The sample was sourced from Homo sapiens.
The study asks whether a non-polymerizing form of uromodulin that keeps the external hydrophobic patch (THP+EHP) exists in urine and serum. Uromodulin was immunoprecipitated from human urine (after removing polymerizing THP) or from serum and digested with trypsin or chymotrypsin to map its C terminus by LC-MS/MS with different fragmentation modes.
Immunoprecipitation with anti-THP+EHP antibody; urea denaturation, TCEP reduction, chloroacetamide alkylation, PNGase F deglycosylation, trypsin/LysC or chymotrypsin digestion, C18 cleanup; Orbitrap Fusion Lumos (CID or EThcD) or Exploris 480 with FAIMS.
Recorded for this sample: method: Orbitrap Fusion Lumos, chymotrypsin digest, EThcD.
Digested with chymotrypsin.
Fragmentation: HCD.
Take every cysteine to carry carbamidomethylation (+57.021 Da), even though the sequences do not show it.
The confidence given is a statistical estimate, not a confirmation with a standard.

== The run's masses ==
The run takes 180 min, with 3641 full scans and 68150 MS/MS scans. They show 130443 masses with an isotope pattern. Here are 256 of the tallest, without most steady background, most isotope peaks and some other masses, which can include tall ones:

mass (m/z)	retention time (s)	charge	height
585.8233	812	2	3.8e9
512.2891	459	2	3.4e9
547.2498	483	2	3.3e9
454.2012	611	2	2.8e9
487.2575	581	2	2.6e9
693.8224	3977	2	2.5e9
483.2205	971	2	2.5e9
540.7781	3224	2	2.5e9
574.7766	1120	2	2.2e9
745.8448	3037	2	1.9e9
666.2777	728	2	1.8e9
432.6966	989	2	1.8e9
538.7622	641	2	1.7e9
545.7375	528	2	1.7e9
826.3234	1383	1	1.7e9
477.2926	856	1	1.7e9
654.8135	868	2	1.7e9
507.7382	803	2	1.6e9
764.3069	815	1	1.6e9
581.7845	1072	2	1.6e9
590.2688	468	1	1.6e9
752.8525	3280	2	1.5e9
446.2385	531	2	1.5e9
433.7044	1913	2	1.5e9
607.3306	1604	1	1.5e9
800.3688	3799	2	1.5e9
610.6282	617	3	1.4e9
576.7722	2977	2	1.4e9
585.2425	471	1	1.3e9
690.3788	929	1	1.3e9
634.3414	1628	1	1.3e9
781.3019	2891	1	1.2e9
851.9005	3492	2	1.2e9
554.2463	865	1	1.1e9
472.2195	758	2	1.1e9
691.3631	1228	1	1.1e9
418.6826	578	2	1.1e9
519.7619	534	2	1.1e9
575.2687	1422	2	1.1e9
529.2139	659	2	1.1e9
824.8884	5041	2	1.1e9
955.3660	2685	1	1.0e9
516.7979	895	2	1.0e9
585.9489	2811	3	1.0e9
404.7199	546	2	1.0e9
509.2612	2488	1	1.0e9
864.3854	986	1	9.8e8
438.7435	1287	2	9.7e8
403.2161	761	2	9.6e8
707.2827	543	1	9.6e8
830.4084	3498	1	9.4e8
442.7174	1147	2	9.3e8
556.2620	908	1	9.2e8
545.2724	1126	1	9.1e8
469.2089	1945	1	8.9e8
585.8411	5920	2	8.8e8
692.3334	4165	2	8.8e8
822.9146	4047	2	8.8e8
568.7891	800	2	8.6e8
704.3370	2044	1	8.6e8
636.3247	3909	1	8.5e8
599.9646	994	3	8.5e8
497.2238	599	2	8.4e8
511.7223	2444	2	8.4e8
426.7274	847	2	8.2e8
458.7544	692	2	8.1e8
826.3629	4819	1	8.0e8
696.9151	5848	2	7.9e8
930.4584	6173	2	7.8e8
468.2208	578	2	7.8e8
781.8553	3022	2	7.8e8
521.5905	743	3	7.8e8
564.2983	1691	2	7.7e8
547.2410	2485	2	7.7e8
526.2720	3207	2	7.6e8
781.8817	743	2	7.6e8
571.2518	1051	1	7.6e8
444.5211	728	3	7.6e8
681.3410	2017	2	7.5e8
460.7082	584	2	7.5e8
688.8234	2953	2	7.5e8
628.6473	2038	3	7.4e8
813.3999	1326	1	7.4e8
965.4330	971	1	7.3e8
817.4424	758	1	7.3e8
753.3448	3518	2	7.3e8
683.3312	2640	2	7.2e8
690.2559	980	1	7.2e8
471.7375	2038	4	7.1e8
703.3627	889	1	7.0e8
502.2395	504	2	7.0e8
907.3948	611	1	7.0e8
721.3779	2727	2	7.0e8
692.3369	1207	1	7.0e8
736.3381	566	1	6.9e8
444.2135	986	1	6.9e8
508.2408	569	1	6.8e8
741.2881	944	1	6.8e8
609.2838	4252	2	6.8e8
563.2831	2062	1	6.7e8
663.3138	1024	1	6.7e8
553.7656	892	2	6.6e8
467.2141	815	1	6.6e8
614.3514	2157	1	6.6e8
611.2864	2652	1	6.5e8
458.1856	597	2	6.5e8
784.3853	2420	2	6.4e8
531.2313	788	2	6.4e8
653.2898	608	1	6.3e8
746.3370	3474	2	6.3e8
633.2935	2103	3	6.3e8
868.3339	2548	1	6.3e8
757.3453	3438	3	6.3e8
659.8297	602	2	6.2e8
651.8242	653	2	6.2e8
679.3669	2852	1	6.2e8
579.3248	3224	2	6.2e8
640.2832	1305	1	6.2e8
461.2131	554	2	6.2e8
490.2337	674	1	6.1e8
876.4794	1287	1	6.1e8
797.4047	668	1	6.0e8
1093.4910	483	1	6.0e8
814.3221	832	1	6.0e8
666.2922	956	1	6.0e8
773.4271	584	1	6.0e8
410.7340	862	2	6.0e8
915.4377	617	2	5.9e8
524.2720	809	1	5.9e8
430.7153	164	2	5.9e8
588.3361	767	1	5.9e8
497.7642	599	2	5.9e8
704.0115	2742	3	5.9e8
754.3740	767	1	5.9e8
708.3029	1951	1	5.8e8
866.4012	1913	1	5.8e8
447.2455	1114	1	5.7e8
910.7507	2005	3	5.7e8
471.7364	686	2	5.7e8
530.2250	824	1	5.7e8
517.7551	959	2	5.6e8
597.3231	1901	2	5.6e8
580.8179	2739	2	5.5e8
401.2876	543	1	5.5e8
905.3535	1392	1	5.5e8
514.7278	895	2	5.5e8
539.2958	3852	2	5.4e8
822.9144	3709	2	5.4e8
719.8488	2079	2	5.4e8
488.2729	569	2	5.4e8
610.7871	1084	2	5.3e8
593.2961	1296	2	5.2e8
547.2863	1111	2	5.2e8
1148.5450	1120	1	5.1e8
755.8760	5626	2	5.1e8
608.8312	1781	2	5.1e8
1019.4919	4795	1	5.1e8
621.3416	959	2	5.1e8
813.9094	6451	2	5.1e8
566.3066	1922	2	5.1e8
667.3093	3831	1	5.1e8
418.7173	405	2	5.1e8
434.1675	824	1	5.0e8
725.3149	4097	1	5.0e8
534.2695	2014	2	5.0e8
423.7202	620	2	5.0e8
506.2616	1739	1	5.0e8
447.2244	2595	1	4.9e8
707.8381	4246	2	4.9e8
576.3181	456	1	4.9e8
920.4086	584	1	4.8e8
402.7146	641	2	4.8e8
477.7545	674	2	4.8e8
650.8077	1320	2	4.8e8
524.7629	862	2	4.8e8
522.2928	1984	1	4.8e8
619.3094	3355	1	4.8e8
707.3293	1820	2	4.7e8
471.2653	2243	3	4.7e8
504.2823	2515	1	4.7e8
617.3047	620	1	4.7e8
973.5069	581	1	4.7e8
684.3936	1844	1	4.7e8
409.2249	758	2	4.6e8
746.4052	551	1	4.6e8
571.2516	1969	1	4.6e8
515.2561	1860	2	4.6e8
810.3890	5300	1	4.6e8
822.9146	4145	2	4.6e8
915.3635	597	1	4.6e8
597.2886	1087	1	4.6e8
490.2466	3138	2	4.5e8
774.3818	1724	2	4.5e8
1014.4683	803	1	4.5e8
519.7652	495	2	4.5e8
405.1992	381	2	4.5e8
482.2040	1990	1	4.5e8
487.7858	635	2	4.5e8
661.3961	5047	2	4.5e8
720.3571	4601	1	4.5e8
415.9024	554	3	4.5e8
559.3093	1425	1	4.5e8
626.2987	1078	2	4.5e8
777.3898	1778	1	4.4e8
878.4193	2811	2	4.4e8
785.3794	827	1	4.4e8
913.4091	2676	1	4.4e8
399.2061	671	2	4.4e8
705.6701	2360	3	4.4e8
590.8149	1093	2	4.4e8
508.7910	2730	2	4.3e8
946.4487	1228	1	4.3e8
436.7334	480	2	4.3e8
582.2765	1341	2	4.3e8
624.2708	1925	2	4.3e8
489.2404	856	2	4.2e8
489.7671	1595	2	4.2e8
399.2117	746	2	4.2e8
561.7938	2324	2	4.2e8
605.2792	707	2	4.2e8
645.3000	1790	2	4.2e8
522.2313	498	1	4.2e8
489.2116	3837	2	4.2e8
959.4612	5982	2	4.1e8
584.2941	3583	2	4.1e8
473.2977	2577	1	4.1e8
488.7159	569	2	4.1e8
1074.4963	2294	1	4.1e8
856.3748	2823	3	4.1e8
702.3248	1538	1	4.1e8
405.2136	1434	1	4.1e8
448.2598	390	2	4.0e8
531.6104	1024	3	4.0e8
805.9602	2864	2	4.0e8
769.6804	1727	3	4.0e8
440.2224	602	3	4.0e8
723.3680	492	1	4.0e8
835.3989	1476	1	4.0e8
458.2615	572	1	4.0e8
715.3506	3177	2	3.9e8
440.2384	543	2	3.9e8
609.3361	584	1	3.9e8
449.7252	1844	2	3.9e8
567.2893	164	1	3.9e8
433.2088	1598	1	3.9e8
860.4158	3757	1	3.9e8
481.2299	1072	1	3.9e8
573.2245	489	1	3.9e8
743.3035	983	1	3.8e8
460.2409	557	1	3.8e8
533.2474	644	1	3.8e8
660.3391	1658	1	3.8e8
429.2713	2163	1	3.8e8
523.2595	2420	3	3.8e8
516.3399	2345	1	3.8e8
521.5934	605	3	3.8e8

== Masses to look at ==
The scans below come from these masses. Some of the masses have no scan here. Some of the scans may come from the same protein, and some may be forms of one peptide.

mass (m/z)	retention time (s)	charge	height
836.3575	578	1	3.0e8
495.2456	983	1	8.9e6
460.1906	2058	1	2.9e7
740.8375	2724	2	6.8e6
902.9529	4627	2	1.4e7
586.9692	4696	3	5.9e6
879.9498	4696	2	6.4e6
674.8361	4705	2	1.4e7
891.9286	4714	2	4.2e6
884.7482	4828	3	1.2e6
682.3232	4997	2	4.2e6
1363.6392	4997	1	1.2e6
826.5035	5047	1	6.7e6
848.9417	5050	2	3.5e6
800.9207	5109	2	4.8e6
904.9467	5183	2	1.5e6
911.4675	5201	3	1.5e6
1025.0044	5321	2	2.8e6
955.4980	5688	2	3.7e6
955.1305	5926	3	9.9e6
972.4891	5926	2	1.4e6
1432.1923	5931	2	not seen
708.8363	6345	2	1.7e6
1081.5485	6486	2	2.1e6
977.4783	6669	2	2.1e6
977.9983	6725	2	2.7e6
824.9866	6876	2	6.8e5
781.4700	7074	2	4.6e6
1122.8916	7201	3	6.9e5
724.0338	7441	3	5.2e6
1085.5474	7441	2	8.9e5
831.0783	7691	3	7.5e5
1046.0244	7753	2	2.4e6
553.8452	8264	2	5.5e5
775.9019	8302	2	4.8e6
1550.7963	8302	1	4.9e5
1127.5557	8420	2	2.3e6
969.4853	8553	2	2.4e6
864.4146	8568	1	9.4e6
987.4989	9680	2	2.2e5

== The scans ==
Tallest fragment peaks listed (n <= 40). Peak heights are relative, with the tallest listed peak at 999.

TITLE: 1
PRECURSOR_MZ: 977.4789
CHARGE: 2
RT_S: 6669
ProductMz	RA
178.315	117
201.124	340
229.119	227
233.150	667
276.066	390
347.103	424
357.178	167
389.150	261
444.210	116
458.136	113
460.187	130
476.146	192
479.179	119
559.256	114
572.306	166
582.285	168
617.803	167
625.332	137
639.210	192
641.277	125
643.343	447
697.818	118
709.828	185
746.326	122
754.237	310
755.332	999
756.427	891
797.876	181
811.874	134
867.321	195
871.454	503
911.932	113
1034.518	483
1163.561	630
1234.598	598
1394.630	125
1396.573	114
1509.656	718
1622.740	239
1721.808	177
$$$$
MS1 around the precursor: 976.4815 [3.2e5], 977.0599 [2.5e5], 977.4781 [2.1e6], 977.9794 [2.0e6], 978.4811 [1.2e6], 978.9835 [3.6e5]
Peaks accounted for: y2 (233.150), b2 (229.119), b3 (357.178), b4 (444.210), b5 (572.306), b6 (643.343), b7 (756.427), b8 (871.454), b9 (1034.518), b10 (1163.561), b10²⁺ (582.285), b11 (1234.598), b11²⁺ (617.803), b12 (1394.630), b12²⁺ (697.818), b13 (1509.656), b13²⁺ (755.332), b14 (1622.740), b14²⁺ (811.874), b15 (1721.808), b16²⁺ (911.932), b6-H2O (625.332), b13-H2O²⁺ (746.326), a2 (201.124), CD internal (276.066), ACD internal (347.103), CDL internal (389.150), ACDL internal (460.187), EACD internal (476.146), DYEA internal (479.179)
Sequence: IN[+0.9840]QSKAIDYEACDLVTL
Match confidence: 98%

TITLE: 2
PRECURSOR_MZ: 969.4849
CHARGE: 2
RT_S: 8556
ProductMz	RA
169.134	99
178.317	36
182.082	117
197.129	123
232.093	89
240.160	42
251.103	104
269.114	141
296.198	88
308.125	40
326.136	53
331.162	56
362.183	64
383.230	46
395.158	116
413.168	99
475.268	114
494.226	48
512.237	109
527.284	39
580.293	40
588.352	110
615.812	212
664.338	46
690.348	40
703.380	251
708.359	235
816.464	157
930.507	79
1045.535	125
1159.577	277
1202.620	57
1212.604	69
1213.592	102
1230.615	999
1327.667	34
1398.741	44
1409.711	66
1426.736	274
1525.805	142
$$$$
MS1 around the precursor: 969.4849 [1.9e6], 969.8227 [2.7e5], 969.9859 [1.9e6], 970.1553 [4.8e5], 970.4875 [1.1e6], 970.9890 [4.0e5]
Peaks accounted for: y1 (182.082), y2 (269.114), y3 (326.136), y4 (413.168), y5 (512.237), y7 (708.359), b3 (362.183), b4 (475.268), b5 (588.352), b6 (703.380), b7 (816.464), b8 (930.507), b9 (1045.535), b10 (1159.577), b10²⁺ (580.293), b11 (1230.615), b11²⁺ (615.812), b12 (1327.667), b12²⁺ (664.338), b13 (1426.736), b14 (1525.805), y2-H2O (251.103), y3-H2O (308.125), y4-H2O (395.158), y5-H2O (494.226), y7-H2O (690.348), b11-H2O (1212.604), b11-NH3 (1213.592), b13-NH3 (1409.711), a2 (197.129), a11 (1202.620), a13 (1398.741), SGS internal (232.093), PVV internal (296.198), VSGS internal (331.162), PVVS internal (383.230), PVVSGS internal (527.284)
Sequence: [-17.0265]-QIHLLDINDNAPVVSGSY
Match confidence: 99%

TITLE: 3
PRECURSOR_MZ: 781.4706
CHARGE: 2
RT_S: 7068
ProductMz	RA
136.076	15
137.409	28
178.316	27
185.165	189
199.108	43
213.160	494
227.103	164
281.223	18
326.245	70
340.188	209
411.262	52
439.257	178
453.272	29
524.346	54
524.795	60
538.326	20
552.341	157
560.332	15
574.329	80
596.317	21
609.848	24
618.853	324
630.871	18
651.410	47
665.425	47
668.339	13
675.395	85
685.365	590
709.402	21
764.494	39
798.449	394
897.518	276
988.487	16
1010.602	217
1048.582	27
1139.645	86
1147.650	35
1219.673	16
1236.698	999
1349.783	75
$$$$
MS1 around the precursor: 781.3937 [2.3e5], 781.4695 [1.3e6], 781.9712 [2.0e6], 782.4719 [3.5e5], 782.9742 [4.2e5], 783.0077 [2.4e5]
Peaks accounted for: y6 (685.365), y7 (798.449), y8 (897.518), y9 (1010.602), y10 (1139.645), y11 (1236.698), y11²⁺ (618.853), y12 (1349.783), y12²⁺ (675.395), b2 (213.160), b3 (326.245), b5 (552.341), b6 (665.425), b7 (764.494), y6-NH3 (668.339), y11-NH3 (1219.673), y11-H2O²⁺ (609.848), a2 (185.165), a5 (524.346), PE-CO internal (199.108), PE internal (227.103), IPE internal (340.188), PELV internal (439.257), IIPE internal (453.272), PNREV internal (596.317)
Sequence: VIIPELVLPNREVA
Match confidence: 99%

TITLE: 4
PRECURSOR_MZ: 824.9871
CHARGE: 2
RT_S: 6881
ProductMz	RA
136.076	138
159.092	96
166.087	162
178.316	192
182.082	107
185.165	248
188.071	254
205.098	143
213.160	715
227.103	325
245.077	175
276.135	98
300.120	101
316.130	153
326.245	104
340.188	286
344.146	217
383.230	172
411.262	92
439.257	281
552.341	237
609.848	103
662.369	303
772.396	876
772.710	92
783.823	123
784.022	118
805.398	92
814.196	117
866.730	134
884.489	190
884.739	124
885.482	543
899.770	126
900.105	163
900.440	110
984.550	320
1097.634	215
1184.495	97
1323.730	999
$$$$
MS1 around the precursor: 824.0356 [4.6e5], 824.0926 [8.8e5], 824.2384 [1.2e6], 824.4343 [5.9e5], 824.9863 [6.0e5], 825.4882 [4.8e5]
Relative to scan 3, the neutral mass is about 87.03 Da heavier. Shared peaks include scan 3's b2, b3 and b5. Shifted by that mass: that scan's y6 to 772.396 (y7 here), y7 to 885.482 (y8 here), y8 to 984.550 (y9 here), y9 to 1097.634 (y10 here), y11 to 1323.730 (y12 here).
Peaks accounted for: y7 (772.396), y8 (885.482), y9 (984.550), y10 (1097.634), y12 (1323.730), y12²⁺ (662.369), b2 (213.160), b3 (326.245), b5 (552.341), a2 (185.165), PE internal (227.103), IPE internal (340.188), PELV internal (439.257)
Sequence: VIIPELVLPNREVAS
Match confidence: 90%

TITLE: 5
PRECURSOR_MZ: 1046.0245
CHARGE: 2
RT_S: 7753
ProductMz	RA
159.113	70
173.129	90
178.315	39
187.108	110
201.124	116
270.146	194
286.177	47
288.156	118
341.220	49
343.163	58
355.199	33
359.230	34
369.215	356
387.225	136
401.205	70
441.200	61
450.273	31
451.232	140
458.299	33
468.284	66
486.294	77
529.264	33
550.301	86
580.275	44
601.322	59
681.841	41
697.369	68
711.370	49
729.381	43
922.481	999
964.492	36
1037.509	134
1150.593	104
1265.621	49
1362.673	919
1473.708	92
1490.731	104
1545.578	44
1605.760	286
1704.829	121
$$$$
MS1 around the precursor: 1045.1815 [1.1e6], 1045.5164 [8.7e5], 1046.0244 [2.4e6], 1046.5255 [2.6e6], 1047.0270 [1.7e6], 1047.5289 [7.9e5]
Peaks accounted for: y3 (451.232), y4 (550.301), y5 (697.369), y7 (922.481), y8 (1037.509), y9 (1150.593), y10 (1265.621), y11 (1362.673), y11²⁺ (681.841), y12 (1490.731), y13 (1605.760), y14 (1704.829), b2 (201.124), b3 (288.156), b4 (387.225), b5 (486.294), b6 (601.322), b7 (729.381), y12-NH3 (1473.708), b3-H2O (270.146), b4-H2O (369.215), b5-H2O (468.284), b7-H2O (711.370), a2 (173.129), a4 (359.230), a5 (458.299), SV-CO internal (159.113), SV internal (187.108), SVV internal (286.177), VDQ internal (343.163), SVVD internal (401.205), PDLD internal (441.200)
Sequence: SISVVDQPDLDPQFVREF
Match confidence: 99%

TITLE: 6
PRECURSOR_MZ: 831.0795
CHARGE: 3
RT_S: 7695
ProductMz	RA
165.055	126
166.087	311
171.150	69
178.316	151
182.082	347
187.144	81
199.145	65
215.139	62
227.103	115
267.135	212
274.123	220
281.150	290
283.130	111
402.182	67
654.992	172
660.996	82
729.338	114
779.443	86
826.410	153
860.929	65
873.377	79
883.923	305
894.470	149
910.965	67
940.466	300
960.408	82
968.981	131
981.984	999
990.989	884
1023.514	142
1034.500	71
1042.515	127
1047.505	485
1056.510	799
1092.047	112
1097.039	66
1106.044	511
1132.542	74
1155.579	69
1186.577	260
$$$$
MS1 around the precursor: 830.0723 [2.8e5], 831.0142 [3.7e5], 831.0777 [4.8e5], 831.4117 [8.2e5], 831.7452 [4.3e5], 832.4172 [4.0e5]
Peaks accounted for: y1 (182.082), y2 (281.150), b8 (873.377), b9 (960.408), b15²⁺ (826.410), b16²⁺ (883.923), b17²⁺ (940.466), b18²⁺ (990.989), b19²⁺ (1056.510), b20²⁺ (1106.044), b21²⁺ (1155.579), y21-H2O²⁺ (1186.577), b18-H2O²⁺ (981.984), b19-H2O²⁺ (1047.505), b20-H2O²⁺ (1097.039), VV-CO internal (171.150), LT-CO internal (187.144), VV internal (199.145), LT internal (215.139)
Sequence: TGYVDEHASPRIPIDDLTMVVY
Match confidence: 90%

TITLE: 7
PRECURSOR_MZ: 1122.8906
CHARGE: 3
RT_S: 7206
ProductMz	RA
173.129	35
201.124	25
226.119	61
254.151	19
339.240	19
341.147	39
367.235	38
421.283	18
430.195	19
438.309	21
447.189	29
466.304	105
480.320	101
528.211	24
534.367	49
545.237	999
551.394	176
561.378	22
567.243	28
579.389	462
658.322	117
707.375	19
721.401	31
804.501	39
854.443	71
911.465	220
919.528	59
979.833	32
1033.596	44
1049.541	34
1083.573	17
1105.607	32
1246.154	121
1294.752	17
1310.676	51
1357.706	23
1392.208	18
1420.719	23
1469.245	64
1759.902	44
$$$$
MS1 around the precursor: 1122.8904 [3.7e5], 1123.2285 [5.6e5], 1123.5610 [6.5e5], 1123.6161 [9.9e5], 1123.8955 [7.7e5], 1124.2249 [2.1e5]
Peaks accounted for: y6 (721.401), y10 (1049.541), y18 (1759.902), y22²⁺ (1083.573), y25²⁺ (1246.154), y26²⁺ (1310.676), y27²⁺ (1392.208), y28²⁺ (1420.719), y29²⁺ (1469.245), b2 (201.124), b4 (430.195), b6-NH3 (567.243), a2 (173.129)
Sequence: SIDNPGYEPEVVAVHPGGDTVAIGGVDGNVRLY
Match confidence: 90%

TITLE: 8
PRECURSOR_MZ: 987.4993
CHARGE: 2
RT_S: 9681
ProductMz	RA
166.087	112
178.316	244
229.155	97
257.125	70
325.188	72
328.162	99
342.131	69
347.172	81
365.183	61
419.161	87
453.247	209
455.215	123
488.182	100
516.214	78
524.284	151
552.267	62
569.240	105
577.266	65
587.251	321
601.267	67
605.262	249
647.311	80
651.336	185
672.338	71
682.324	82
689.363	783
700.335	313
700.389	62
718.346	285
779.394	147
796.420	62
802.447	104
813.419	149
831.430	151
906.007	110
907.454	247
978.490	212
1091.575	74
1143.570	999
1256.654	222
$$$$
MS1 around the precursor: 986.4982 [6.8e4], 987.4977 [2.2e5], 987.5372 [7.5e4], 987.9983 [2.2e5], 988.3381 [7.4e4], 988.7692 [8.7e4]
Peaks accounted for: y1 (166.087), y3 (365.183), y7 (689.363), y8 (802.447), y11 (1143.570), y12 (1256.654), b4 (419.161), b6 (605.262), b7 (718.346), b8 (831.430), y3-H2O (347.172), y7-NH3 (672.338), b5-H2O (488.182), b6-H2O (587.251), b7-H2O (700.335), b8-H2O (813.419), a6 (577.266), prec-H2O²⁺ (978.490), GAQ internal (257.125), PVGA internal (325.188), GAQA internal (328.162), PED internal (342.131), PVGAQ internal (453.247), LPED internal (455.215), PVGAQA internal (524.284), PEDLP internal (552.267), PEDLPV internal (651.336)
Sequence: AN[+0.9840]MTSVILPEDLPVGAQAF
Match confidence: 85%

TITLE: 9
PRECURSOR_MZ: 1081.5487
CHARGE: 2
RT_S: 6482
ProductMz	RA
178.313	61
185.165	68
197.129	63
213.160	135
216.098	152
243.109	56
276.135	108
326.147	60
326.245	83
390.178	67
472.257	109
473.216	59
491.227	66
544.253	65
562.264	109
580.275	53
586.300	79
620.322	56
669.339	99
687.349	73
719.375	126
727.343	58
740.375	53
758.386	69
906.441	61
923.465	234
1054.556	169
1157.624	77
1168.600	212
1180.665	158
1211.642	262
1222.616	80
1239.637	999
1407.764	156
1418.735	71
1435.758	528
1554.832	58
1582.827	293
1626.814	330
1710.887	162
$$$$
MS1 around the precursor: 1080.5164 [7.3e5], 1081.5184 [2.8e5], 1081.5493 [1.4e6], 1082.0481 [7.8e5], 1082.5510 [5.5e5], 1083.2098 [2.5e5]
Peaks accounted for: y5 (580.275), y6 (727.343), y8 (923.465), b2 (213.160), b3 (326.245), b9 (1054.556), b10 (1168.600), b11 (1239.637), b11²⁺ (620.322), b13 (1435.758), b14 (1582.827), b15 (1710.887), y5-H2O (562.264), y8-NH3 (906.441), b11-NH3 (1222.616), b13-NH3 (1418.735), a2 (185.165), a11 (1211.642), a13 (1407.764), a14 (1554.832), PV internal (197.129), NT internal (216.098), QN internal (243.109), FQ internal (276.135), FQN internal (390.178), PVFQ internal (472.257), FQNT internal (491.227), PVFQN internal (586.300), PVFQNT internal (687.349)
Sequence: LVIVEDRNDNAPVFQNTAF
Match confidence: 90%

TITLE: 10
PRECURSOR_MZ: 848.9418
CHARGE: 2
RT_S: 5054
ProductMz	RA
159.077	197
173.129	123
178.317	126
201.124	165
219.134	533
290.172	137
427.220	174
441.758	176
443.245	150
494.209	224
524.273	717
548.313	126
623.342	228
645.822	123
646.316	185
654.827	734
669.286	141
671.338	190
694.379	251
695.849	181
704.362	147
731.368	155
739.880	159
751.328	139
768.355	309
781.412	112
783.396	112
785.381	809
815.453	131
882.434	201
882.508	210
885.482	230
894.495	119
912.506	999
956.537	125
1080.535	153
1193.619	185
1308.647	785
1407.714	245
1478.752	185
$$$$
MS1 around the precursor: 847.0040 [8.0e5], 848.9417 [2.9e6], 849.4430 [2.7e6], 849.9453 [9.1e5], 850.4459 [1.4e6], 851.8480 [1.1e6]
Peaks accounted for: y2 (219.134), y3 (290.172), y8 (815.453), y9 (912.506), b6 (671.338), b7 (785.381), b8 (882.434), b10 (1080.535), b11 (1193.619), b12 (1308.647), b12²⁺ (654.827), b13 (1407.714), b13²⁺ (704.362), b14 (1478.752), b14²⁺ (739.880), b15²⁺ (783.396), y2-H2O (201.124), y9-H2O (894.495), b7-NH3 (768.355), b12-H2O²⁺ (645.822), b12-NH3²⁺ (646.316), b13-NH3²⁺ (695.849), b14-NH3²⁺ (731.368), AS internal (159.077), PTLD internal (427.220), PPTLD internal (524.273), PPTLDV internal (623.342)
Sequence: VKDVNDNPPTLDVASL
Match confidence: 99%

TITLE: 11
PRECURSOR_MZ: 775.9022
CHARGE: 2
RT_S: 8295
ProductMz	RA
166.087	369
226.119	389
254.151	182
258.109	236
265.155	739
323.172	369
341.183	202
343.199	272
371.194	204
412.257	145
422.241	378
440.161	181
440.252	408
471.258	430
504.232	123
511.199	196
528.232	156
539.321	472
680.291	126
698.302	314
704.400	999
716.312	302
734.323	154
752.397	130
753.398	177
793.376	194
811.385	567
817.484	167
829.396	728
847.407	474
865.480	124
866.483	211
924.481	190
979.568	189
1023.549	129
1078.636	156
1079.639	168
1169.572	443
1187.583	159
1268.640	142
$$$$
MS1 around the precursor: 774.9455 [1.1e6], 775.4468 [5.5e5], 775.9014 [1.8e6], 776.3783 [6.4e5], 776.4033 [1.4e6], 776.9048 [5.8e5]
Peaks accounted for: y1 (166.087), y2 (265.155), y7 (704.400), y8 (817.484), b5 (504.232), b7 (734.323), b8 (847.407), b12 (1187.583), b3-H2O (258.109), b4-H2O (371.194), b7-H2O (716.312), b8-H2O (829.396), b12-H2O (1169.572), b13-H2O (1268.640), PVG internal (254.151), PVGS internal (341.183), VGSV internal (343.199), PVGSV internal (440.252), PVGSVV internal (539.321)
Sequence: STSIN[+0.9840]ETLPVGSVVF
Match confidence: 90%

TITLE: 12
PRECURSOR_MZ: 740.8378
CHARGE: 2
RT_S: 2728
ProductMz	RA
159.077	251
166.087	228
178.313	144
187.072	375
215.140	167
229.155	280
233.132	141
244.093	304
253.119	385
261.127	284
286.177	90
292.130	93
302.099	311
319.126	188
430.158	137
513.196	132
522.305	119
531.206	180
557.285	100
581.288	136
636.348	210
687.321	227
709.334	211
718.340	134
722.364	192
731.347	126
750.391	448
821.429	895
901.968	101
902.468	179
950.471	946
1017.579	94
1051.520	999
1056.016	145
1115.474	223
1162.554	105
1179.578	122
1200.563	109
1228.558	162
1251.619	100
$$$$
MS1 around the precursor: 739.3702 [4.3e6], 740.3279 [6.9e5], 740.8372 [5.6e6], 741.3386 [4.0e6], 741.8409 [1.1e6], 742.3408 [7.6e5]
Peaks accounted for: y1 (166.087), y2 (253.119), y4 (522.305), y5 (636.348), y6 (750.391), y7 (821.429), y8 (950.471), y9 (1051.520), y10 (1179.578), b2 (187.072), b3 (302.099), b4 (430.158), b5 (531.206), b10 (1115.474), b11 (1228.558), y10-NH3 (1162.554), y10-H2O²⁺ (581.288), b5-H2O (513.196), a2 (159.077), a11 (1200.563), DQ internal (244.093)
Sequence: DADQTEANNRISF
Match confidence: 99%

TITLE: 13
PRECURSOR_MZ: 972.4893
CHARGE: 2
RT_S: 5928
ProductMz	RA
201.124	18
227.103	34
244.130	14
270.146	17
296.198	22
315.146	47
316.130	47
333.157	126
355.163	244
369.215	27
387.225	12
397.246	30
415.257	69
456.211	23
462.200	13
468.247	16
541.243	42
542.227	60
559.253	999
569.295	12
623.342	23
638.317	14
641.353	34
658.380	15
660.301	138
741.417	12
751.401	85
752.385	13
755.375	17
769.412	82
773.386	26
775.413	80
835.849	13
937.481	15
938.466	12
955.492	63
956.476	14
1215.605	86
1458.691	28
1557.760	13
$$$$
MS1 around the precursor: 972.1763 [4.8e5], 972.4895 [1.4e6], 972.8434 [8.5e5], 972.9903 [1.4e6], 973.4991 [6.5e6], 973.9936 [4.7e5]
Against scan 5, this peptide measures about 147.07 Da lighter. Shared peaks include scan 5's b2 and b4. Moved by the same mass: that scan's y7 to 775.413 (y6 here), y11 to 1215.605 (y10 here), y13 to 1458.691 (y12 here), y14 to 1557.760 (y13 here).
Peaks accounted for: y6 (775.413), y10 (1215.605), y12 (1458.691), y13 (1557.760), b2 (201.124), b4 (387.225), b3-H2O (270.146), b4-H2O (369.215)
Sequence: SISVVDQPDLDPQFVRE
Match confidence: 90%

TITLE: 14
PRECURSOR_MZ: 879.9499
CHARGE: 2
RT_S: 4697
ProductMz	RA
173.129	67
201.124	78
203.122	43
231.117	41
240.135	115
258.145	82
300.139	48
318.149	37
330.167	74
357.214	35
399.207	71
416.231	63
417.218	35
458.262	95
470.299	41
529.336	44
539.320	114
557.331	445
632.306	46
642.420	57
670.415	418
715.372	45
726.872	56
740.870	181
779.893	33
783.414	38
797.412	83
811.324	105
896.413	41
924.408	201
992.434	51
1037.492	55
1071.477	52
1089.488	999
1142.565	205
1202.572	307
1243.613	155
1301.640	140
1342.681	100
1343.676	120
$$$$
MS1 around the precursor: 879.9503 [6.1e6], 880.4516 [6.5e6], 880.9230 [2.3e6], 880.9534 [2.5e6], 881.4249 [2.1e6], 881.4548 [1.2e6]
Peaks accounted for: y3 (416.231), y5 (632.306), y9 (992.434), y10 (1089.488), y11 (1202.572), y12 (1301.640), y13²⁺ (715.372), y14²⁺ (779.893), b2 (201.124), b3 (330.167), b4 (458.262), b5 (557.331), b6 (670.415), b13 (1343.676), b14²⁺ (740.870), b15²⁺ (797.412), y10-H2O (1071.477), b5-H2O (539.320), a2 (173.129), a5 (529.336), a6 (642.420), EK-H2O internal (240.135), EK internal (258.145), EKV internal (357.214), IEKV internal (470.299)
Sequence: SIEKVIPSTGDSEHLF
Match confidence: 99%

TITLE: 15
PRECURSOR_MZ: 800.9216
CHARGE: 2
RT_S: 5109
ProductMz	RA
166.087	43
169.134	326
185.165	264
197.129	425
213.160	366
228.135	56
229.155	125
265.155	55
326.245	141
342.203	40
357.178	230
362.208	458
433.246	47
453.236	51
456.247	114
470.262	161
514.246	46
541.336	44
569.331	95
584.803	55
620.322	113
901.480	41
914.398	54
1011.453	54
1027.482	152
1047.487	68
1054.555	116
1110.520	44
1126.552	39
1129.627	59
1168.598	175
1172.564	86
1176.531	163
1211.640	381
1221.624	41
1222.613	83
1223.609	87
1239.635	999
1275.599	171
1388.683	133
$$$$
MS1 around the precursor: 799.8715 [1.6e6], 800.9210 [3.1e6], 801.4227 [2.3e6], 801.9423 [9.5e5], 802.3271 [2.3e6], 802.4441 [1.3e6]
Against scan 9, this peptide measures about 561.25 Da lighter. Recurring here: scan 9's b2, b3, b9, b10, b11 and b11²⁺. Moved by the same mass: that scan's y6 to 166.087 (y1 here), y8 to 362.208 (y3 here).
Peaks accounted for: y1 (166.087), y2 (265.155), y3 (362.208), y4 (433.246), y9 (1047.487), y10 (1176.531), y11 (1275.599), y12 (1388.683), b2 (213.160), b3 (326.245), b8²⁺ (470.262), b9 (1054.555), b10 (1168.598), b10²⁺ (584.803), b11 (1239.635), b11²⁺ (620.322), b11-H2O (1221.624), b11-NH3 (1222.613), a2 (185.165), a11 (1211.640), PV-CO internal (169.134), PV internal (197.129), IVE internal (342.203), b11-NH3+i (1223.609)
Sequence: LVIVEDRNDNAPVF
Match confidence: 99%

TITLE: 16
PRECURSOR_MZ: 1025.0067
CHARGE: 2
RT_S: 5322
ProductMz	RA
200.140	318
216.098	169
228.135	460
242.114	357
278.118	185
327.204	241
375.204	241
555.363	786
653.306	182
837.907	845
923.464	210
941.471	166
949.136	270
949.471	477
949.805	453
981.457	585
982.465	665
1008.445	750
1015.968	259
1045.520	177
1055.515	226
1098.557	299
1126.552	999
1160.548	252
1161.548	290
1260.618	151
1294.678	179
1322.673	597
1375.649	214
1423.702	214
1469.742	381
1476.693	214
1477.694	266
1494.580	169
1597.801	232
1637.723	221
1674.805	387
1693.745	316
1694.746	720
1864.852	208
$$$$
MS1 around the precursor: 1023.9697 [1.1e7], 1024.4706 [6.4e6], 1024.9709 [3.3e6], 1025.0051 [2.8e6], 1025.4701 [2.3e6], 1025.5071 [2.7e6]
Relative to scan 9, this peptide measures about 113.08 Da lighter. Shared peaks include that scan's y8. Moved by the same mass: scan 9's b9 to 941.471 (b8 here), b10 to 1055.515 (b9 here), b11 to 1126.552 (b10 here), b13 to 1322.673 (b12 here), b14 to 1469.742 (b13 here).
Peaks accounted for: y8 (923.464), b8 (941.471), b9 (1055.515), b10 (1126.552), b12 (1322.673), b13 (1469.742), b14 (1597.801), y13-NH3 (1476.693), a10 (1098.557), a12 (1294.678), VFQ internal (375.204), y13-NH3+i (1477.694)
Sequence: VIVEDRNDNAPVFQNTAF
Match confidence: 90%

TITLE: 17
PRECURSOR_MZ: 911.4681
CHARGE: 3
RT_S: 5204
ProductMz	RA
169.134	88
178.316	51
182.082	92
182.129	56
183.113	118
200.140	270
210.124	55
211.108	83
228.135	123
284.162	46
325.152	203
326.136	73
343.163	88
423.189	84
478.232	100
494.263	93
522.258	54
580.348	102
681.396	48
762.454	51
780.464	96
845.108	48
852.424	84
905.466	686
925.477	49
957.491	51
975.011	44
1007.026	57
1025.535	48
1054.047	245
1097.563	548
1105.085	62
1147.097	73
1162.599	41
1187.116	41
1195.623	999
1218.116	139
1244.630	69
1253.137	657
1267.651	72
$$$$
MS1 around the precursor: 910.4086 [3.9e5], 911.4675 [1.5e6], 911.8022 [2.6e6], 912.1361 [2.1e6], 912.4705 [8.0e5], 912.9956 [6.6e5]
Peaks accounted for: y1 (182.082), y7 (852.424), y16²⁺ (925.477), y17²⁺ (975.011), y18²⁺ (1025.535), y19²⁺ (1054.047), y20²⁺ (1097.563), y21²⁺ (1147.097), y22²⁺ (1195.623), y23²⁺ (1253.137), b2 (228.135), b3 (343.163), y22-NH3²⁺ (1187.116), y23-NH3²⁺ (1244.630), b2-H2O (210.124), b2-NH3 (211.108), b3-H2O (325.152), b3-NH3 (326.136), b4-NH3 (423.189), b5-NH3 (522.258), b23-NH3²⁺ (1218.116), b24-NH3²⁺ (1267.651), a2 (200.140), prec-H2O³⁺ (905.466), PVS internal (284.162)
Sequence: QVDPVSGTVTVRNGELLDRESQAVY
Match confidence: 90%

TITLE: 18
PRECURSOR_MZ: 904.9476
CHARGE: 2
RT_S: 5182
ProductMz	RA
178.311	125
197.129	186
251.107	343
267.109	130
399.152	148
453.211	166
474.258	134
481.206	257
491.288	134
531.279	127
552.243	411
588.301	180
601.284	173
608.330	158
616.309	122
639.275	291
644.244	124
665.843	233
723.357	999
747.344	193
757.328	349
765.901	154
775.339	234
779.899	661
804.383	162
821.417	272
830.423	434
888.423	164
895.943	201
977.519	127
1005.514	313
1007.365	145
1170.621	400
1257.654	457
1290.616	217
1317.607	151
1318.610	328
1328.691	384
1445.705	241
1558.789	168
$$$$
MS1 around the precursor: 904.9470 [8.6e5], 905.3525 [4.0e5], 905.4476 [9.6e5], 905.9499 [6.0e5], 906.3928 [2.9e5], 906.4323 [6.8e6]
Peaks accounted for: y2 (251.107), y7 (804.383), y10 (1170.621), y11 (1257.654), y12 (1328.691), b4 (481.206), b5 (552.243), b6 (639.275), b9 (1005.514), b11²⁺ (608.330), b12²⁺ (665.843), b13 (1445.705), b13²⁺ (723.357), b14 (1558.789), b14²⁺ (779.899), b15²⁺ (830.423), b15-H2O²⁺ (821.417), a4 (453.211), a9 (977.519), prec-H2O²⁺ (895.943), EH internal (267.109)
Sequence: VDEHASPRIPIDDLTM
Match confidence: 99%

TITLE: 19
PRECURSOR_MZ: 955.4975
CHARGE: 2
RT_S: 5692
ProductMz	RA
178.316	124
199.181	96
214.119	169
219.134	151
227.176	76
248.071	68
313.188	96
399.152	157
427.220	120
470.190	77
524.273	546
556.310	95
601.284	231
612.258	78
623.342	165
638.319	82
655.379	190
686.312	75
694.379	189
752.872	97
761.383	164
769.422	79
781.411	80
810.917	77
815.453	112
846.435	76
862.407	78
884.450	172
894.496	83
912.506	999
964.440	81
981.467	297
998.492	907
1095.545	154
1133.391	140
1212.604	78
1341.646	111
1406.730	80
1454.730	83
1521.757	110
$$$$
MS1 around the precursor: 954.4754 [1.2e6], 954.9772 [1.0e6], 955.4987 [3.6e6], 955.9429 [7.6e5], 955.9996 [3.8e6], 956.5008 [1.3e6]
Compared with scan 10, this peptide measures about 213.11 Da heavier. The peaks in common include that scan's y2, y8 and y9. Shifted by that mass: that scan's b6 to 884.450 (b8 here), b7 to 998.492 (b9 here), b8 to 1095.545 (b10 here), b11 to 1406.730 (b13 here), b12 to 1521.757 (b14 here).
Peaks accounted for: y2 (219.134), y8 (815.453), y9 (912.506), b2 (214.119), b3 (313.188), b5 (556.310), b6 (655.379), b7 (769.422), b8 (884.450), b9 (998.492), b10 (1095.545), b13 (1406.730), b14 (1521.757), b14²⁺ (761.383), b15²⁺ (810.917), b16²⁺ (846.435), y9-H2O (894.496), b9-NH3 (981.467), b12-H2O²⁺ (638.319), b14-NH3²⁺ (752.872), PTLD internal (427.220), PPTLD internal (524.273), PPTLDV internal (623.342)
Sequence: VNVKDVNDNPPTLDVASL
Match confidence: 99%

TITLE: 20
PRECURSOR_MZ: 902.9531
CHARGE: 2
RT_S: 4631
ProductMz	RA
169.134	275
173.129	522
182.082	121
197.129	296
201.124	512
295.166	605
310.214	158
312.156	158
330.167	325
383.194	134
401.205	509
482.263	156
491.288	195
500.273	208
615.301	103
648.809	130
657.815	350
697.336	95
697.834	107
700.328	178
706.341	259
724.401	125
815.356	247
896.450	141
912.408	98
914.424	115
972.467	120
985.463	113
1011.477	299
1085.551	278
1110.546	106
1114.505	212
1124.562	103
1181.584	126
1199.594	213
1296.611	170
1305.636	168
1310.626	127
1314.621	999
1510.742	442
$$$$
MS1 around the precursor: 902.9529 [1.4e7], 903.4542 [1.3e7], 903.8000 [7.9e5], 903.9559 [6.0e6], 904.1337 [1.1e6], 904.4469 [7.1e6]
Peaks accounted for: y1 (182.082), y2 (295.166), y4 (491.288), y12 (1305.636), b2 (201.124), b3 (330.167), b4 (401.205), b5 (500.273), b6 (615.301), b10 (972.467), b11 (1085.551), b12 (1199.594), b13 (1314.621), b13²⁺ (657.815), b14²⁺ (706.341), b15 (1510.742), b3-H2O (312.156), b4-H2O (383.194), b5-H2O (482.263), b12-H2O (1181.584), b13-H2O (1296.611), b13-H2O²⁺ (648.809), b14-H2O²⁺ (697.336), b14-NH3²⁺ (697.834), a2 (173.129), PV-CO internal (169.134), PV internal (197.129), PVI internal (310.214)
Sequence: TVEAVDGDKGINDPVIY
Match confidence: 99%

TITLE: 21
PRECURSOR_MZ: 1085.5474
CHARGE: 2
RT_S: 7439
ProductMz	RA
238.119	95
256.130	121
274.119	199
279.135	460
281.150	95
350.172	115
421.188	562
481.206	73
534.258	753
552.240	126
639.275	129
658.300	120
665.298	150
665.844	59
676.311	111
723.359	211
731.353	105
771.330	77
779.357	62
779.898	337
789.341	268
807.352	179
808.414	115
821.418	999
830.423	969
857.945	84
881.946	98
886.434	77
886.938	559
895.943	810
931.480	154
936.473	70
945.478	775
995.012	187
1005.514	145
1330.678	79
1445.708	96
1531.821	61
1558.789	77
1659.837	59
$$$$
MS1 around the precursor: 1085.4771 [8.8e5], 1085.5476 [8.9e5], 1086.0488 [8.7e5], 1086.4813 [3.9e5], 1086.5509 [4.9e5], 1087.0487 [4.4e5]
Against scan 6, the neutral mass is about 321.14 Da lighter. The peaks in common include scan 6's y2. Shifted by that mass, divided by the ion's charge: that scan's b8 to 552.240 (b5 here), b9 to 639.275 (b6 here), b15²⁺ to 665.844 (b12²⁺ here), b16²⁺ to 723.359 (b13²⁺ here), b17²⁺ to 779.898 (b14²⁺ here).
Peaks accounted for: y2 (281.150), y13 (1531.821), b4 (481.206), b5 (552.240), b6 (639.275), b9 (1005.514), b12 (1330.678), b12²⁺ (665.844), b13 (1445.708), b13²⁺ (723.359), b14 (1558.789), b14²⁺ (779.898), b15 (1659.837), b15²⁺ (830.423), b16²⁺ (895.943), b17²⁺ (945.478), b18²⁺ (995.012), b15-H2O²⁺ (821.418), b16-H2O²⁺ (886.938), b17-H2O²⁺ (936.473), ASP-H2O internal (238.119), ASP internal (256.130)
Sequence: VDEHASPRIPIDDLTMVVY
Match confidence: 99%

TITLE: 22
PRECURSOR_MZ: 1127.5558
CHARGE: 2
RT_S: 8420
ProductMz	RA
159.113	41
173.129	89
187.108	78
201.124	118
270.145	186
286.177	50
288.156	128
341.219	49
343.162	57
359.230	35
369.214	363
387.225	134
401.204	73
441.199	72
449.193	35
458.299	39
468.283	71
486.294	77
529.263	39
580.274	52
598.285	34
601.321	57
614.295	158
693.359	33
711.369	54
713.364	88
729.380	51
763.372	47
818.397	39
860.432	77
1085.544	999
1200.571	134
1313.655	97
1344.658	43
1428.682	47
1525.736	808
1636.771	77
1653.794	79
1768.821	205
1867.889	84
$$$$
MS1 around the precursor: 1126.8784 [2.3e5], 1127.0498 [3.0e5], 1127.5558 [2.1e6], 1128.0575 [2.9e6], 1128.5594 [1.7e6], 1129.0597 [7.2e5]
Against scan 5, this peptide measures about 163.06 Da heavier. Shared peaks include that scan's b2, b3, b4, b5, b6 and b7. Moved by the same mass: scan 5's y3 to 614.295 (y4 here), y4 to 713.364 (y5 here), y5 to 860.432 (y6 here), y7 to 1085.544 (y8 here), y8 to 1200.571 (y9 here).
Peaks accounted for: y4 (614.295), y5 (713.364), y6 (860.432), y8 (1085.544), y9 (1200.571), y10 (1313.655), y11 (1428.682), y12 (1525.736), y12²⁺ (763.372), y13 (1653.794), y14 (1768.821), y15 (1867.889), b2 (201.124), b3 (288.156), b4 (387.225), b5 (486.294), b6 (601.321), b7 (729.380), y13-NH3 (1636.771), y13-H2O²⁺ (818.397), b3-H2O (270.145), b4-H2O (369.214), b5-H2O (468.283), b7-H2O (711.369), a2 (173.129), a4 (359.230), a5 (458.299), SV-CO internal (159.113), SV internal (187.108), SVV internal (286.177), VDQ internal (343.162), SVVD internal (401.204), PDLD internal (441.199)
Sequence: SISVVDQPDLDPQFVREFY
Match confidence: 99%

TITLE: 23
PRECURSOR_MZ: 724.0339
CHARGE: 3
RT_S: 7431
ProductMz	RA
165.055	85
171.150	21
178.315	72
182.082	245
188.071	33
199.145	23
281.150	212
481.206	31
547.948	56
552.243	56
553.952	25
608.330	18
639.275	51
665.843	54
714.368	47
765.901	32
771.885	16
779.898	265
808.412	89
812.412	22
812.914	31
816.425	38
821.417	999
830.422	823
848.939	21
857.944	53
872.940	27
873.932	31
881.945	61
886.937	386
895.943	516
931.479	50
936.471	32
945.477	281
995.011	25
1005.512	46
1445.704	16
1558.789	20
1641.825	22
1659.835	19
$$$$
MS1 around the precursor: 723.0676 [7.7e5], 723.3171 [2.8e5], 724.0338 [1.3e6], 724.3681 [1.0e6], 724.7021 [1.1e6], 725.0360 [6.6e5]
Same neutral mass as scan 21, in a different charge state and at about the same time. The peaks in common include that scan's b14, b14²⁺, b15, b15²⁺, b16²⁺, b17²⁺, b18²⁺ and y2.
Peaks accounted for: y1 (182.082), y2 (281.150), b4 (481.206), b5 (552.243), b6 (639.275), b9 (1005.512), b11²⁺ (608.330), b12²⁺ (665.843), b13 (1445.704), b14 (1558.789), b14²⁺ (779.898), b15 (1659.835), b15²⁺ (830.422), b16²⁺ (895.943), b17²⁺ (945.477), b18²⁺ (995.011), b15-H2O (1641.825), b15-H2O²⁺ (821.417), b16-H2O²⁺ (886.937), b17-H2O²⁺ (936.471), VV-CO internal (171.150), VV internal (199.145)
Sequence: VDEHASPRIPIDDLTMVVY
Match confidence: 99%

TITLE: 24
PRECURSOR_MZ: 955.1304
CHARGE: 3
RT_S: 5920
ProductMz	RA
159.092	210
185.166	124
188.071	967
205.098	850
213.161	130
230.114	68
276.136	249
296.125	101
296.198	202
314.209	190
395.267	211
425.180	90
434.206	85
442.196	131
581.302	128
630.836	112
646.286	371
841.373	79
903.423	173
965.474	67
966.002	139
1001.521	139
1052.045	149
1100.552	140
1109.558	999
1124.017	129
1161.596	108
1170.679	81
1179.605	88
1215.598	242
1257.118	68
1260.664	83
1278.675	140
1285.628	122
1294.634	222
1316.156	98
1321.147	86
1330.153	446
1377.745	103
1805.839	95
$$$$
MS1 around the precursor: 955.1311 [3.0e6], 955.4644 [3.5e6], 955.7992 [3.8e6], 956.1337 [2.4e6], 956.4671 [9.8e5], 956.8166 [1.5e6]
Peaks accounted for: y1 (205.098), y2 (276.136), y4 (434.206), y6 (646.286), b2 (213.161), b3 (314.209), b12 (1179.605), b13 (1278.675), b14 (1377.745), b19²⁺ (966.002), b20²⁺ (1001.521), b21²⁺ (1052.045), b22²⁺ (1109.558), b24²⁺ (1215.598), b26²⁺ (1294.634), b27²⁺ (1330.153), b3-H2O (296.198), b4-H2O (395.267), b12-H2O (1161.596), b12-H2O²⁺ (581.302), b13-H2O (1260.664), b13-H2O²⁺ (630.836), b22-H2O²⁺ (1100.552), b25-H2O²⁺ (1257.118), b26-H2O²⁺ (1285.628), b27-H2O²⁺ (1321.147), a2 (185.166), ATG internal (230.114), EHSA internal (425.180), PDTGA internal (442.196), imm(W) (159.092)
Sequence: VLTVPEHSATGSVVTDSIHATDPDTGAW
Match confidence: 90%

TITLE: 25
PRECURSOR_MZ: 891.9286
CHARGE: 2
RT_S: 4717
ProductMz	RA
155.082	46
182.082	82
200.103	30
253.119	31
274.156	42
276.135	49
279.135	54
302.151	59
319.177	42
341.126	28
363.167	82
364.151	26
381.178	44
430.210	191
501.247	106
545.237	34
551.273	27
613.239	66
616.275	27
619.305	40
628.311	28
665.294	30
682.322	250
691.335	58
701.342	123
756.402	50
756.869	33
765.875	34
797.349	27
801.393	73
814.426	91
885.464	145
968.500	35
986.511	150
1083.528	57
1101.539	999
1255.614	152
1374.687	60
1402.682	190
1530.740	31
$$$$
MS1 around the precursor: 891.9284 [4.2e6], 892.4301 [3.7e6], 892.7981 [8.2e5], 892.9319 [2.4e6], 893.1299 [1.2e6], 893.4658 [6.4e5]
Peaks accounted for: y1 (182.082), y2 (253.119), y3 (381.178), y6 (682.322), y7 (797.349), b6 (701.342), b7 (814.426), b8 (885.464), b9 (986.511), b10 (1101.539), b10²⁺ (551.273), b12 (1255.614), b12²⁺ (628.311), b13 (1402.682), b14 (1530.740), b14²⁺ (765.875), b15²⁺ (801.393), y3-H2O (363.167), y3-NH3 (364.151), y6-NH3 (665.294), b9-H2O (968.500), b10-H2O (1083.528), b12-H2O²⁺ (619.305), b14-H2O²⁺ (756.869), a13 (1374.687), PG internal (155.082), QA internal (200.103), FQ internal (276.135), PGF internal (302.151), PGFQ internal (430.210), PGFQA internal (501.247)
Sequence: VVRACDLATDPGFQAY
Match confidence: 99%

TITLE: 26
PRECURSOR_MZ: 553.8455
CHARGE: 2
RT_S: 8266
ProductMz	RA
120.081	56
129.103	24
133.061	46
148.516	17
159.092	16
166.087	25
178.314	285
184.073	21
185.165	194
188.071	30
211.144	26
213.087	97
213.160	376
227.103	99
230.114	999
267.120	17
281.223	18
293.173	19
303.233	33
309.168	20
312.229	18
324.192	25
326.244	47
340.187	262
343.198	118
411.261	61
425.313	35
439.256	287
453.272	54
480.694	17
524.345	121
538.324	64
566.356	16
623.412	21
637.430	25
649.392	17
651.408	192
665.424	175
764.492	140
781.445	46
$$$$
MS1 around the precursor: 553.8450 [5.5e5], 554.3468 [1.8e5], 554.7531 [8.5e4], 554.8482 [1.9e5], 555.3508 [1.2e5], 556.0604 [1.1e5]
Against scan 3, the neutral mass is about 455.25 Da lighter. The peaks in common include that scan's b2, b3, b6 and b7. Shifted by that mass: scan 3's y6 to 230.114 (y2 here), y7 to 343.198 (y3 here), y11 to 781.445 (y7 here).
Peaks accounted for: y1 (133.061), y2 (230.114), y3 (343.198), y7 (781.445), b2 (213.160), b3 (326.244), b6 (665.424), b7 (764.492), y2-NH3 (213.087), y5-NH3 (538.324), a2 (185.165), a6 (637.430), IP internal (211.144), PE internal (227.103), IPE internal (340.187), PELV internal (439.256), IIPE internal (453.272), PELVLP internal (649.392)
Sequence: VIIPELVLPN
Match confidence: 99%

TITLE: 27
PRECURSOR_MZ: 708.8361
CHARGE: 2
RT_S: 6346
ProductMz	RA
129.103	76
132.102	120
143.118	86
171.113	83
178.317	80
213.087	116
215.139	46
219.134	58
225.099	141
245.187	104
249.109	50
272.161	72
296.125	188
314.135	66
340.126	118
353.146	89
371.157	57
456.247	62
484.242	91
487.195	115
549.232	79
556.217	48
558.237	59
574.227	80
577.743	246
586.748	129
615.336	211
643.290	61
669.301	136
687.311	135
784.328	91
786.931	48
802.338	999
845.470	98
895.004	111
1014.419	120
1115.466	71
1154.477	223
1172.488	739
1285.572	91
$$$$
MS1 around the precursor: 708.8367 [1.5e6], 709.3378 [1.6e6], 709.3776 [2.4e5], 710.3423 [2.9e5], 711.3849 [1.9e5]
Peaks accounted for: y1 (132.102), y2 (245.187), y6 (615.336), b2 (225.099), b3 (340.126), b4 (487.195), b5 (574.227), b6 (687.311), b7 (802.338), b9 (1014.419), b10 (1115.466), b10²⁺ (558.237), b11 (1172.488), b11²⁺ (586.748), b12 (1285.572), b12²⁺ (643.290), b5-H2O (556.217), b6-H2O (669.301), b7-H2O (784.328), b10-H2O²⁺ (549.232), b11-H2O (1154.477), b11-H2O²⁺ (577.743), GL-CO internal (143.118), GL internal (171.113), DP internal (213.087), TGL internal (272.161), PDT-H2O internal (296.125), PDT internal (314.135), PDTG internal (371.157), PDTGL internal (484.242)
Sequence: SHN[+0.9840]FSLDPDTGLL
Match confidence: 99%

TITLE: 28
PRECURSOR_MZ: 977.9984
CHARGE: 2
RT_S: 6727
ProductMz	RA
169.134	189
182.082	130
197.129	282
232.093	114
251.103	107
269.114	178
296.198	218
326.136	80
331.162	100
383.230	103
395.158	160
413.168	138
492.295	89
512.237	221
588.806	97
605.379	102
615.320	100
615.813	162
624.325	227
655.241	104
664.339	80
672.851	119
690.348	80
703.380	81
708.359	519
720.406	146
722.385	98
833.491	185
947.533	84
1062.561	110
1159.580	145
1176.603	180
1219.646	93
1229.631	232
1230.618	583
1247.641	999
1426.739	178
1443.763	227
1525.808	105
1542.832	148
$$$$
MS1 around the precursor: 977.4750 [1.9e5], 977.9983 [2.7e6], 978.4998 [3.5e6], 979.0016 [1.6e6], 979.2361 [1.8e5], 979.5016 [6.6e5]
Compared with scan 2, the neutral mass is about 17.03 Da heavier. The peaks in common include that scan's y1, y2, y3, y4, y5 and y7. Moved by the same mass: scan 2's b4 to 492.295, b5 to 605.379, b6 to 720.406, b7 to 833.491, b8 to 947.533.
Peaks accounted for: y1 (182.082), y2 (269.114), y3 (326.136), y4 (413.168), y5 (512.237), y7 (708.359), b4 (492.295), b5 (605.379), b6 (720.406), b7 (833.491), b8 (947.533), b9 (1062.561), b10 (1176.603), b10²⁺ (588.806), b11 (1247.641), b11²⁺ (624.325), b12²⁺ (672.851), b13 (1443.763), b13²⁺ (722.385), b14 (1542.832), y2-H2O (251.103), y4-H2O (395.158), y7-H2O (690.348), b6-NH3 (703.380), b10-NH3 (1159.580), b11-H2O (1229.631), b11-NH3 (1230.618), b11-H2O²⁺ (615.320), b11-NH3²⁺ (615.813), b12-NH3²⁺ (664.339), b13-NH3 (1426.739), b14-NH3 (1525.808), a11 (1219.646), PV-CO internal (169.134), PV internal (197.129), SGS internal (232.093), PVV internal (296.198), VSGS internal (331.162), PVVS internal (383.230)
Sequence: QIHLLDINDNAPVVSGSY
Match confidence: 99%

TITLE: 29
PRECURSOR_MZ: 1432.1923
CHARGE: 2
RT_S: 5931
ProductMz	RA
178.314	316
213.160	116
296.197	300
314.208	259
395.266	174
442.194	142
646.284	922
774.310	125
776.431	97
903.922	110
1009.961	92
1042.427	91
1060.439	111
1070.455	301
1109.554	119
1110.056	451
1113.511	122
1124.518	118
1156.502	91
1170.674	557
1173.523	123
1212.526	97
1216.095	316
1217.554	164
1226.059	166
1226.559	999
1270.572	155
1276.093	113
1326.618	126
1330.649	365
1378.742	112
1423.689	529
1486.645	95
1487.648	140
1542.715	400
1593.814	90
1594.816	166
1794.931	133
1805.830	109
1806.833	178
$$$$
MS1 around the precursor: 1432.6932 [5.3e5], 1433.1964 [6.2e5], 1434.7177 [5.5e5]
Same neutral mass as scan 24, at another charge and at about the same time. Recurring here: scan 24's b2, b3, b22²⁺ and y6.
Peaks accounted for: y6 (646.284), y10 (1070.455), y12 (1270.572), y14 (1486.645), y24²⁺ (1226.059), b2 (213.160), b3 (314.208), b7 (776.431), b16 (1593.814), b22²⁺ (1109.554), b3-H2O (296.197), b4-H2O (395.266), prec-NH3²⁺ (1423.689), PDTGA internal (442.194), y14+i (1487.648), b16+i (1594.816)
Sequence: VLTVPEHSATGSVVTDSIHATDPDTGAW
Match confidence: 90%

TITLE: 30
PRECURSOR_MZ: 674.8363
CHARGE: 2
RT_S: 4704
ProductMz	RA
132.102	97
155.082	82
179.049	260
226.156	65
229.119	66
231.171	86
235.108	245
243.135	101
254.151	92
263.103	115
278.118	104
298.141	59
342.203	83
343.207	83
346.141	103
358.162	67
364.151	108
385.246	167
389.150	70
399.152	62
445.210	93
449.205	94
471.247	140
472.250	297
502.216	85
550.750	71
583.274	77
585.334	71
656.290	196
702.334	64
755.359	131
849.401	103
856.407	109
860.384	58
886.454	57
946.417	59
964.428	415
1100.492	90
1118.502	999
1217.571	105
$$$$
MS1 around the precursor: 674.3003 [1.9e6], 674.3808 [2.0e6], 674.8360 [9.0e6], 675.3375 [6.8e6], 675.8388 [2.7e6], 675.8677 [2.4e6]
Peaks accounted for: y1 (132.102), y2 (231.171), y4 (385.246), y8 (886.454), b2 (263.103), b3 (364.151), b7 (849.401), b8 (964.428), b10 (1118.502), b11 (1217.571), b3-H2O (346.141), b4-H2O (445.210), b8-H2O (946.417), b10-H2O (1100.492), b10-H2O²⁺ (550.750), a2 (235.108), PG internal (155.082), PGV internal (254.151), EDPG internal (399.152), KEED internal (502.216)
Sequence: N[+0.9840]FTVKEEDPGVL
Match confidence: 99%

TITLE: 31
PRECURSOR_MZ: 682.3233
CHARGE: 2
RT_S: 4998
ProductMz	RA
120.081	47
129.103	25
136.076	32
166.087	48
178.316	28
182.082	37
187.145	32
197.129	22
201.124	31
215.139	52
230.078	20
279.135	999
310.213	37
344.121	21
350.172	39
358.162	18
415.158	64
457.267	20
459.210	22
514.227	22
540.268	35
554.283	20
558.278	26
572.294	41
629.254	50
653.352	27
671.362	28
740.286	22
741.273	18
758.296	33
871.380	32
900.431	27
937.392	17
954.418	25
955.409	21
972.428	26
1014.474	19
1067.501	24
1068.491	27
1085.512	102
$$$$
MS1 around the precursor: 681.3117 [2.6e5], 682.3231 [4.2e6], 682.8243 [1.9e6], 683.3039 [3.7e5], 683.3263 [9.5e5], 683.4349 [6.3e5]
Peaks accounted for: y1 (182.082), y2 (279.135), y3 (350.172), b2 (215.139), b4 (457.267), b5 (572.294), b6 (671.362), b8 (900.431), b9 (1014.474), b10 (1085.512), b2-H2O (197.129), b3-H2O (310.213), b5-H2O (554.283), b6-H2O (653.352), b10-H2O (1067.501), b10-NH3 (1068.491), a2 (187.145), ND internal (230.078), NDN internal (344.121), IED internal (358.162), NDNA internal (415.158), TIED internal (459.210), imm(Y) (136.076)
Sequence: ITIEDVNDNAPY
Match confidence: 99%

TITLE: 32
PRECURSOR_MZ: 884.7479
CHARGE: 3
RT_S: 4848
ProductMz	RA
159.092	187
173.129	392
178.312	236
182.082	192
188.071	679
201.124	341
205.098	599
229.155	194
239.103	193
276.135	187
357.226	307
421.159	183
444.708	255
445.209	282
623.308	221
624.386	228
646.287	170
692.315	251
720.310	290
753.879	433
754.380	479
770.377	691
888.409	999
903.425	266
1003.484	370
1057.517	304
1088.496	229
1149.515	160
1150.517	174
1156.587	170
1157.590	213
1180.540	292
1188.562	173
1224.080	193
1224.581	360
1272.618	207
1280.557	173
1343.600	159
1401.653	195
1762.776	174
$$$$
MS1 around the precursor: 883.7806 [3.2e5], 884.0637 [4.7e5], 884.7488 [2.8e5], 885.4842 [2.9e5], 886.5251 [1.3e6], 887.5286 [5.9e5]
Peaks accounted for: y1 (205.098), y2 (276.135), y6 (646.287), b2 (201.124), b20²⁺ (1003.484), b24²⁺ (1188.562), b25²⁺ (1224.080), a2 (173.129), imm(W) (159.092), b25²⁺+i (1224.581)
Sequence: TVPEHSATGSVVTDSIHATDPDTGAW as its M+1 isotope
Match confidence: 60%

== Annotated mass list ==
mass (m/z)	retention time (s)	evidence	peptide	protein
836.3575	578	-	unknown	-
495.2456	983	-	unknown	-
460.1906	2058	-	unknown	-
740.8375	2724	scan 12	DADQTEANNRISF	CDHR2
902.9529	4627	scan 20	TVEAVDGDKGINDPVIY	CDHR2
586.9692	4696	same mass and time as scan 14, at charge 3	SIEKVIPSTGDSEHLF	CDHR2
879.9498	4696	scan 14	SIEKVIPSTGDSEHLF	CDHR2
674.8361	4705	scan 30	N[+0.9840]FTVKEEDPGVL	CDHR2
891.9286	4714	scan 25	VVRACDLATDPGFQAY	CDHR2
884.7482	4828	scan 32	TVPEHSATGSVVTDSIHATDPDTGAW as its M+1 isotope (uncertain)	CDHR2, if the peptide is right
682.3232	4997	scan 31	ITIEDVNDNAPY	CDHR2
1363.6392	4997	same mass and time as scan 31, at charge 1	ITIEDVNDNAPY	CDHR2
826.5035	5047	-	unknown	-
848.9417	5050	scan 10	VKDVNDNPPTLDVASL	CDHR2
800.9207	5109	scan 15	LVIVEDRNDNAPVF	CDHR2
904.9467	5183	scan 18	VDEHASPRIPIDDLTM	CDHR2
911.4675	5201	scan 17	QVDPVSGTVTVRNGELLDRESQAVY	CDHR2
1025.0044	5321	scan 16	VIVEDRNDNAPVFQNTAF	CDHR2
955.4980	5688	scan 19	VNVKDVNDNPPTLDVASL	CDHR2
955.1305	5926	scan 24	VLTVPEHSATGSVVTDSIHATDPDTGAW	CDHR2
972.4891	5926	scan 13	SISVVDQPDLDPQFVRE	CDHR2
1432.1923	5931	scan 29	VLTVPEHSATGSVVTDSIHATDPDTGAW	CDHR2
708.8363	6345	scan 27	SHN[+0.9840]FSLDPDTGLL	CDHR2
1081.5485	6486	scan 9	LVIVEDRNDNAPVFQNTAF	CDHR2
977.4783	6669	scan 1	IN[+0.9840]QSKAIDYEACDLVTL	CDHR2
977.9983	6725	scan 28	QIHLLDINDNAPVVSGSY	CDHR2
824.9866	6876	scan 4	VIIPELVLPNREVAS	CDHR2
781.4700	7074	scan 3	VIIPELVLPNREVA	CDHR2
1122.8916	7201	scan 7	SIDNPGYEPEVVAVHPGGDTVAIGGVDGNVRLY	WDR1
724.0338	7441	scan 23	VDEHASPRIPIDDLTMVVY	CDHR2
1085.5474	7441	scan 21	VDEHASPRIPIDDLTMVVY	CDHR2
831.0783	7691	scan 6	TGYVDEHASPRIPIDDLTMVVY	CDHR2
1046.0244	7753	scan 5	SISVVDQPDLDPQFVREF	CDHR2
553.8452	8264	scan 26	VIIPELVLPN	CDHR2
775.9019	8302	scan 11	STSIN[+0.9840]ETLPVGSVVF	CDHR2
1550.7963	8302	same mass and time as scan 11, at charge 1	STSIN[+0.9840]ETLPVGSVVF	CDHR2
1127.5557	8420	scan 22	SISVVDQPDLDPQFVREFY	CDHR2
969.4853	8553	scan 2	[-17.0265]-QIHLLDINDNAPVVSGSY	CDHR2
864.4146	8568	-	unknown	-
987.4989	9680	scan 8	AN[+0.9840]MTSVILPEDLPVGAQAF	CDHR2

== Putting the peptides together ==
- Scans 1, 2, 3, 4, 5, 6, 8, 9, 10, 11, 12, 13, 14, 15, 16, 17, 18, 19, 20, 21, 22, 23, 24, 25, 26, 27, 28, 29, 30 and 31: 27 peptides of Cadherin-related family member 2 (CDHR2, Q9BYE9). These scans cover residues 28-46, 111-144, 162-177, 228-246, 262-278, 373-394, 486-513, 530-554, 573-590, 630-642, 701-712, 720-732, 796-813, 876-908, 916-927 and 936-950 of its 1310 residues. Scan 32 may belong here too.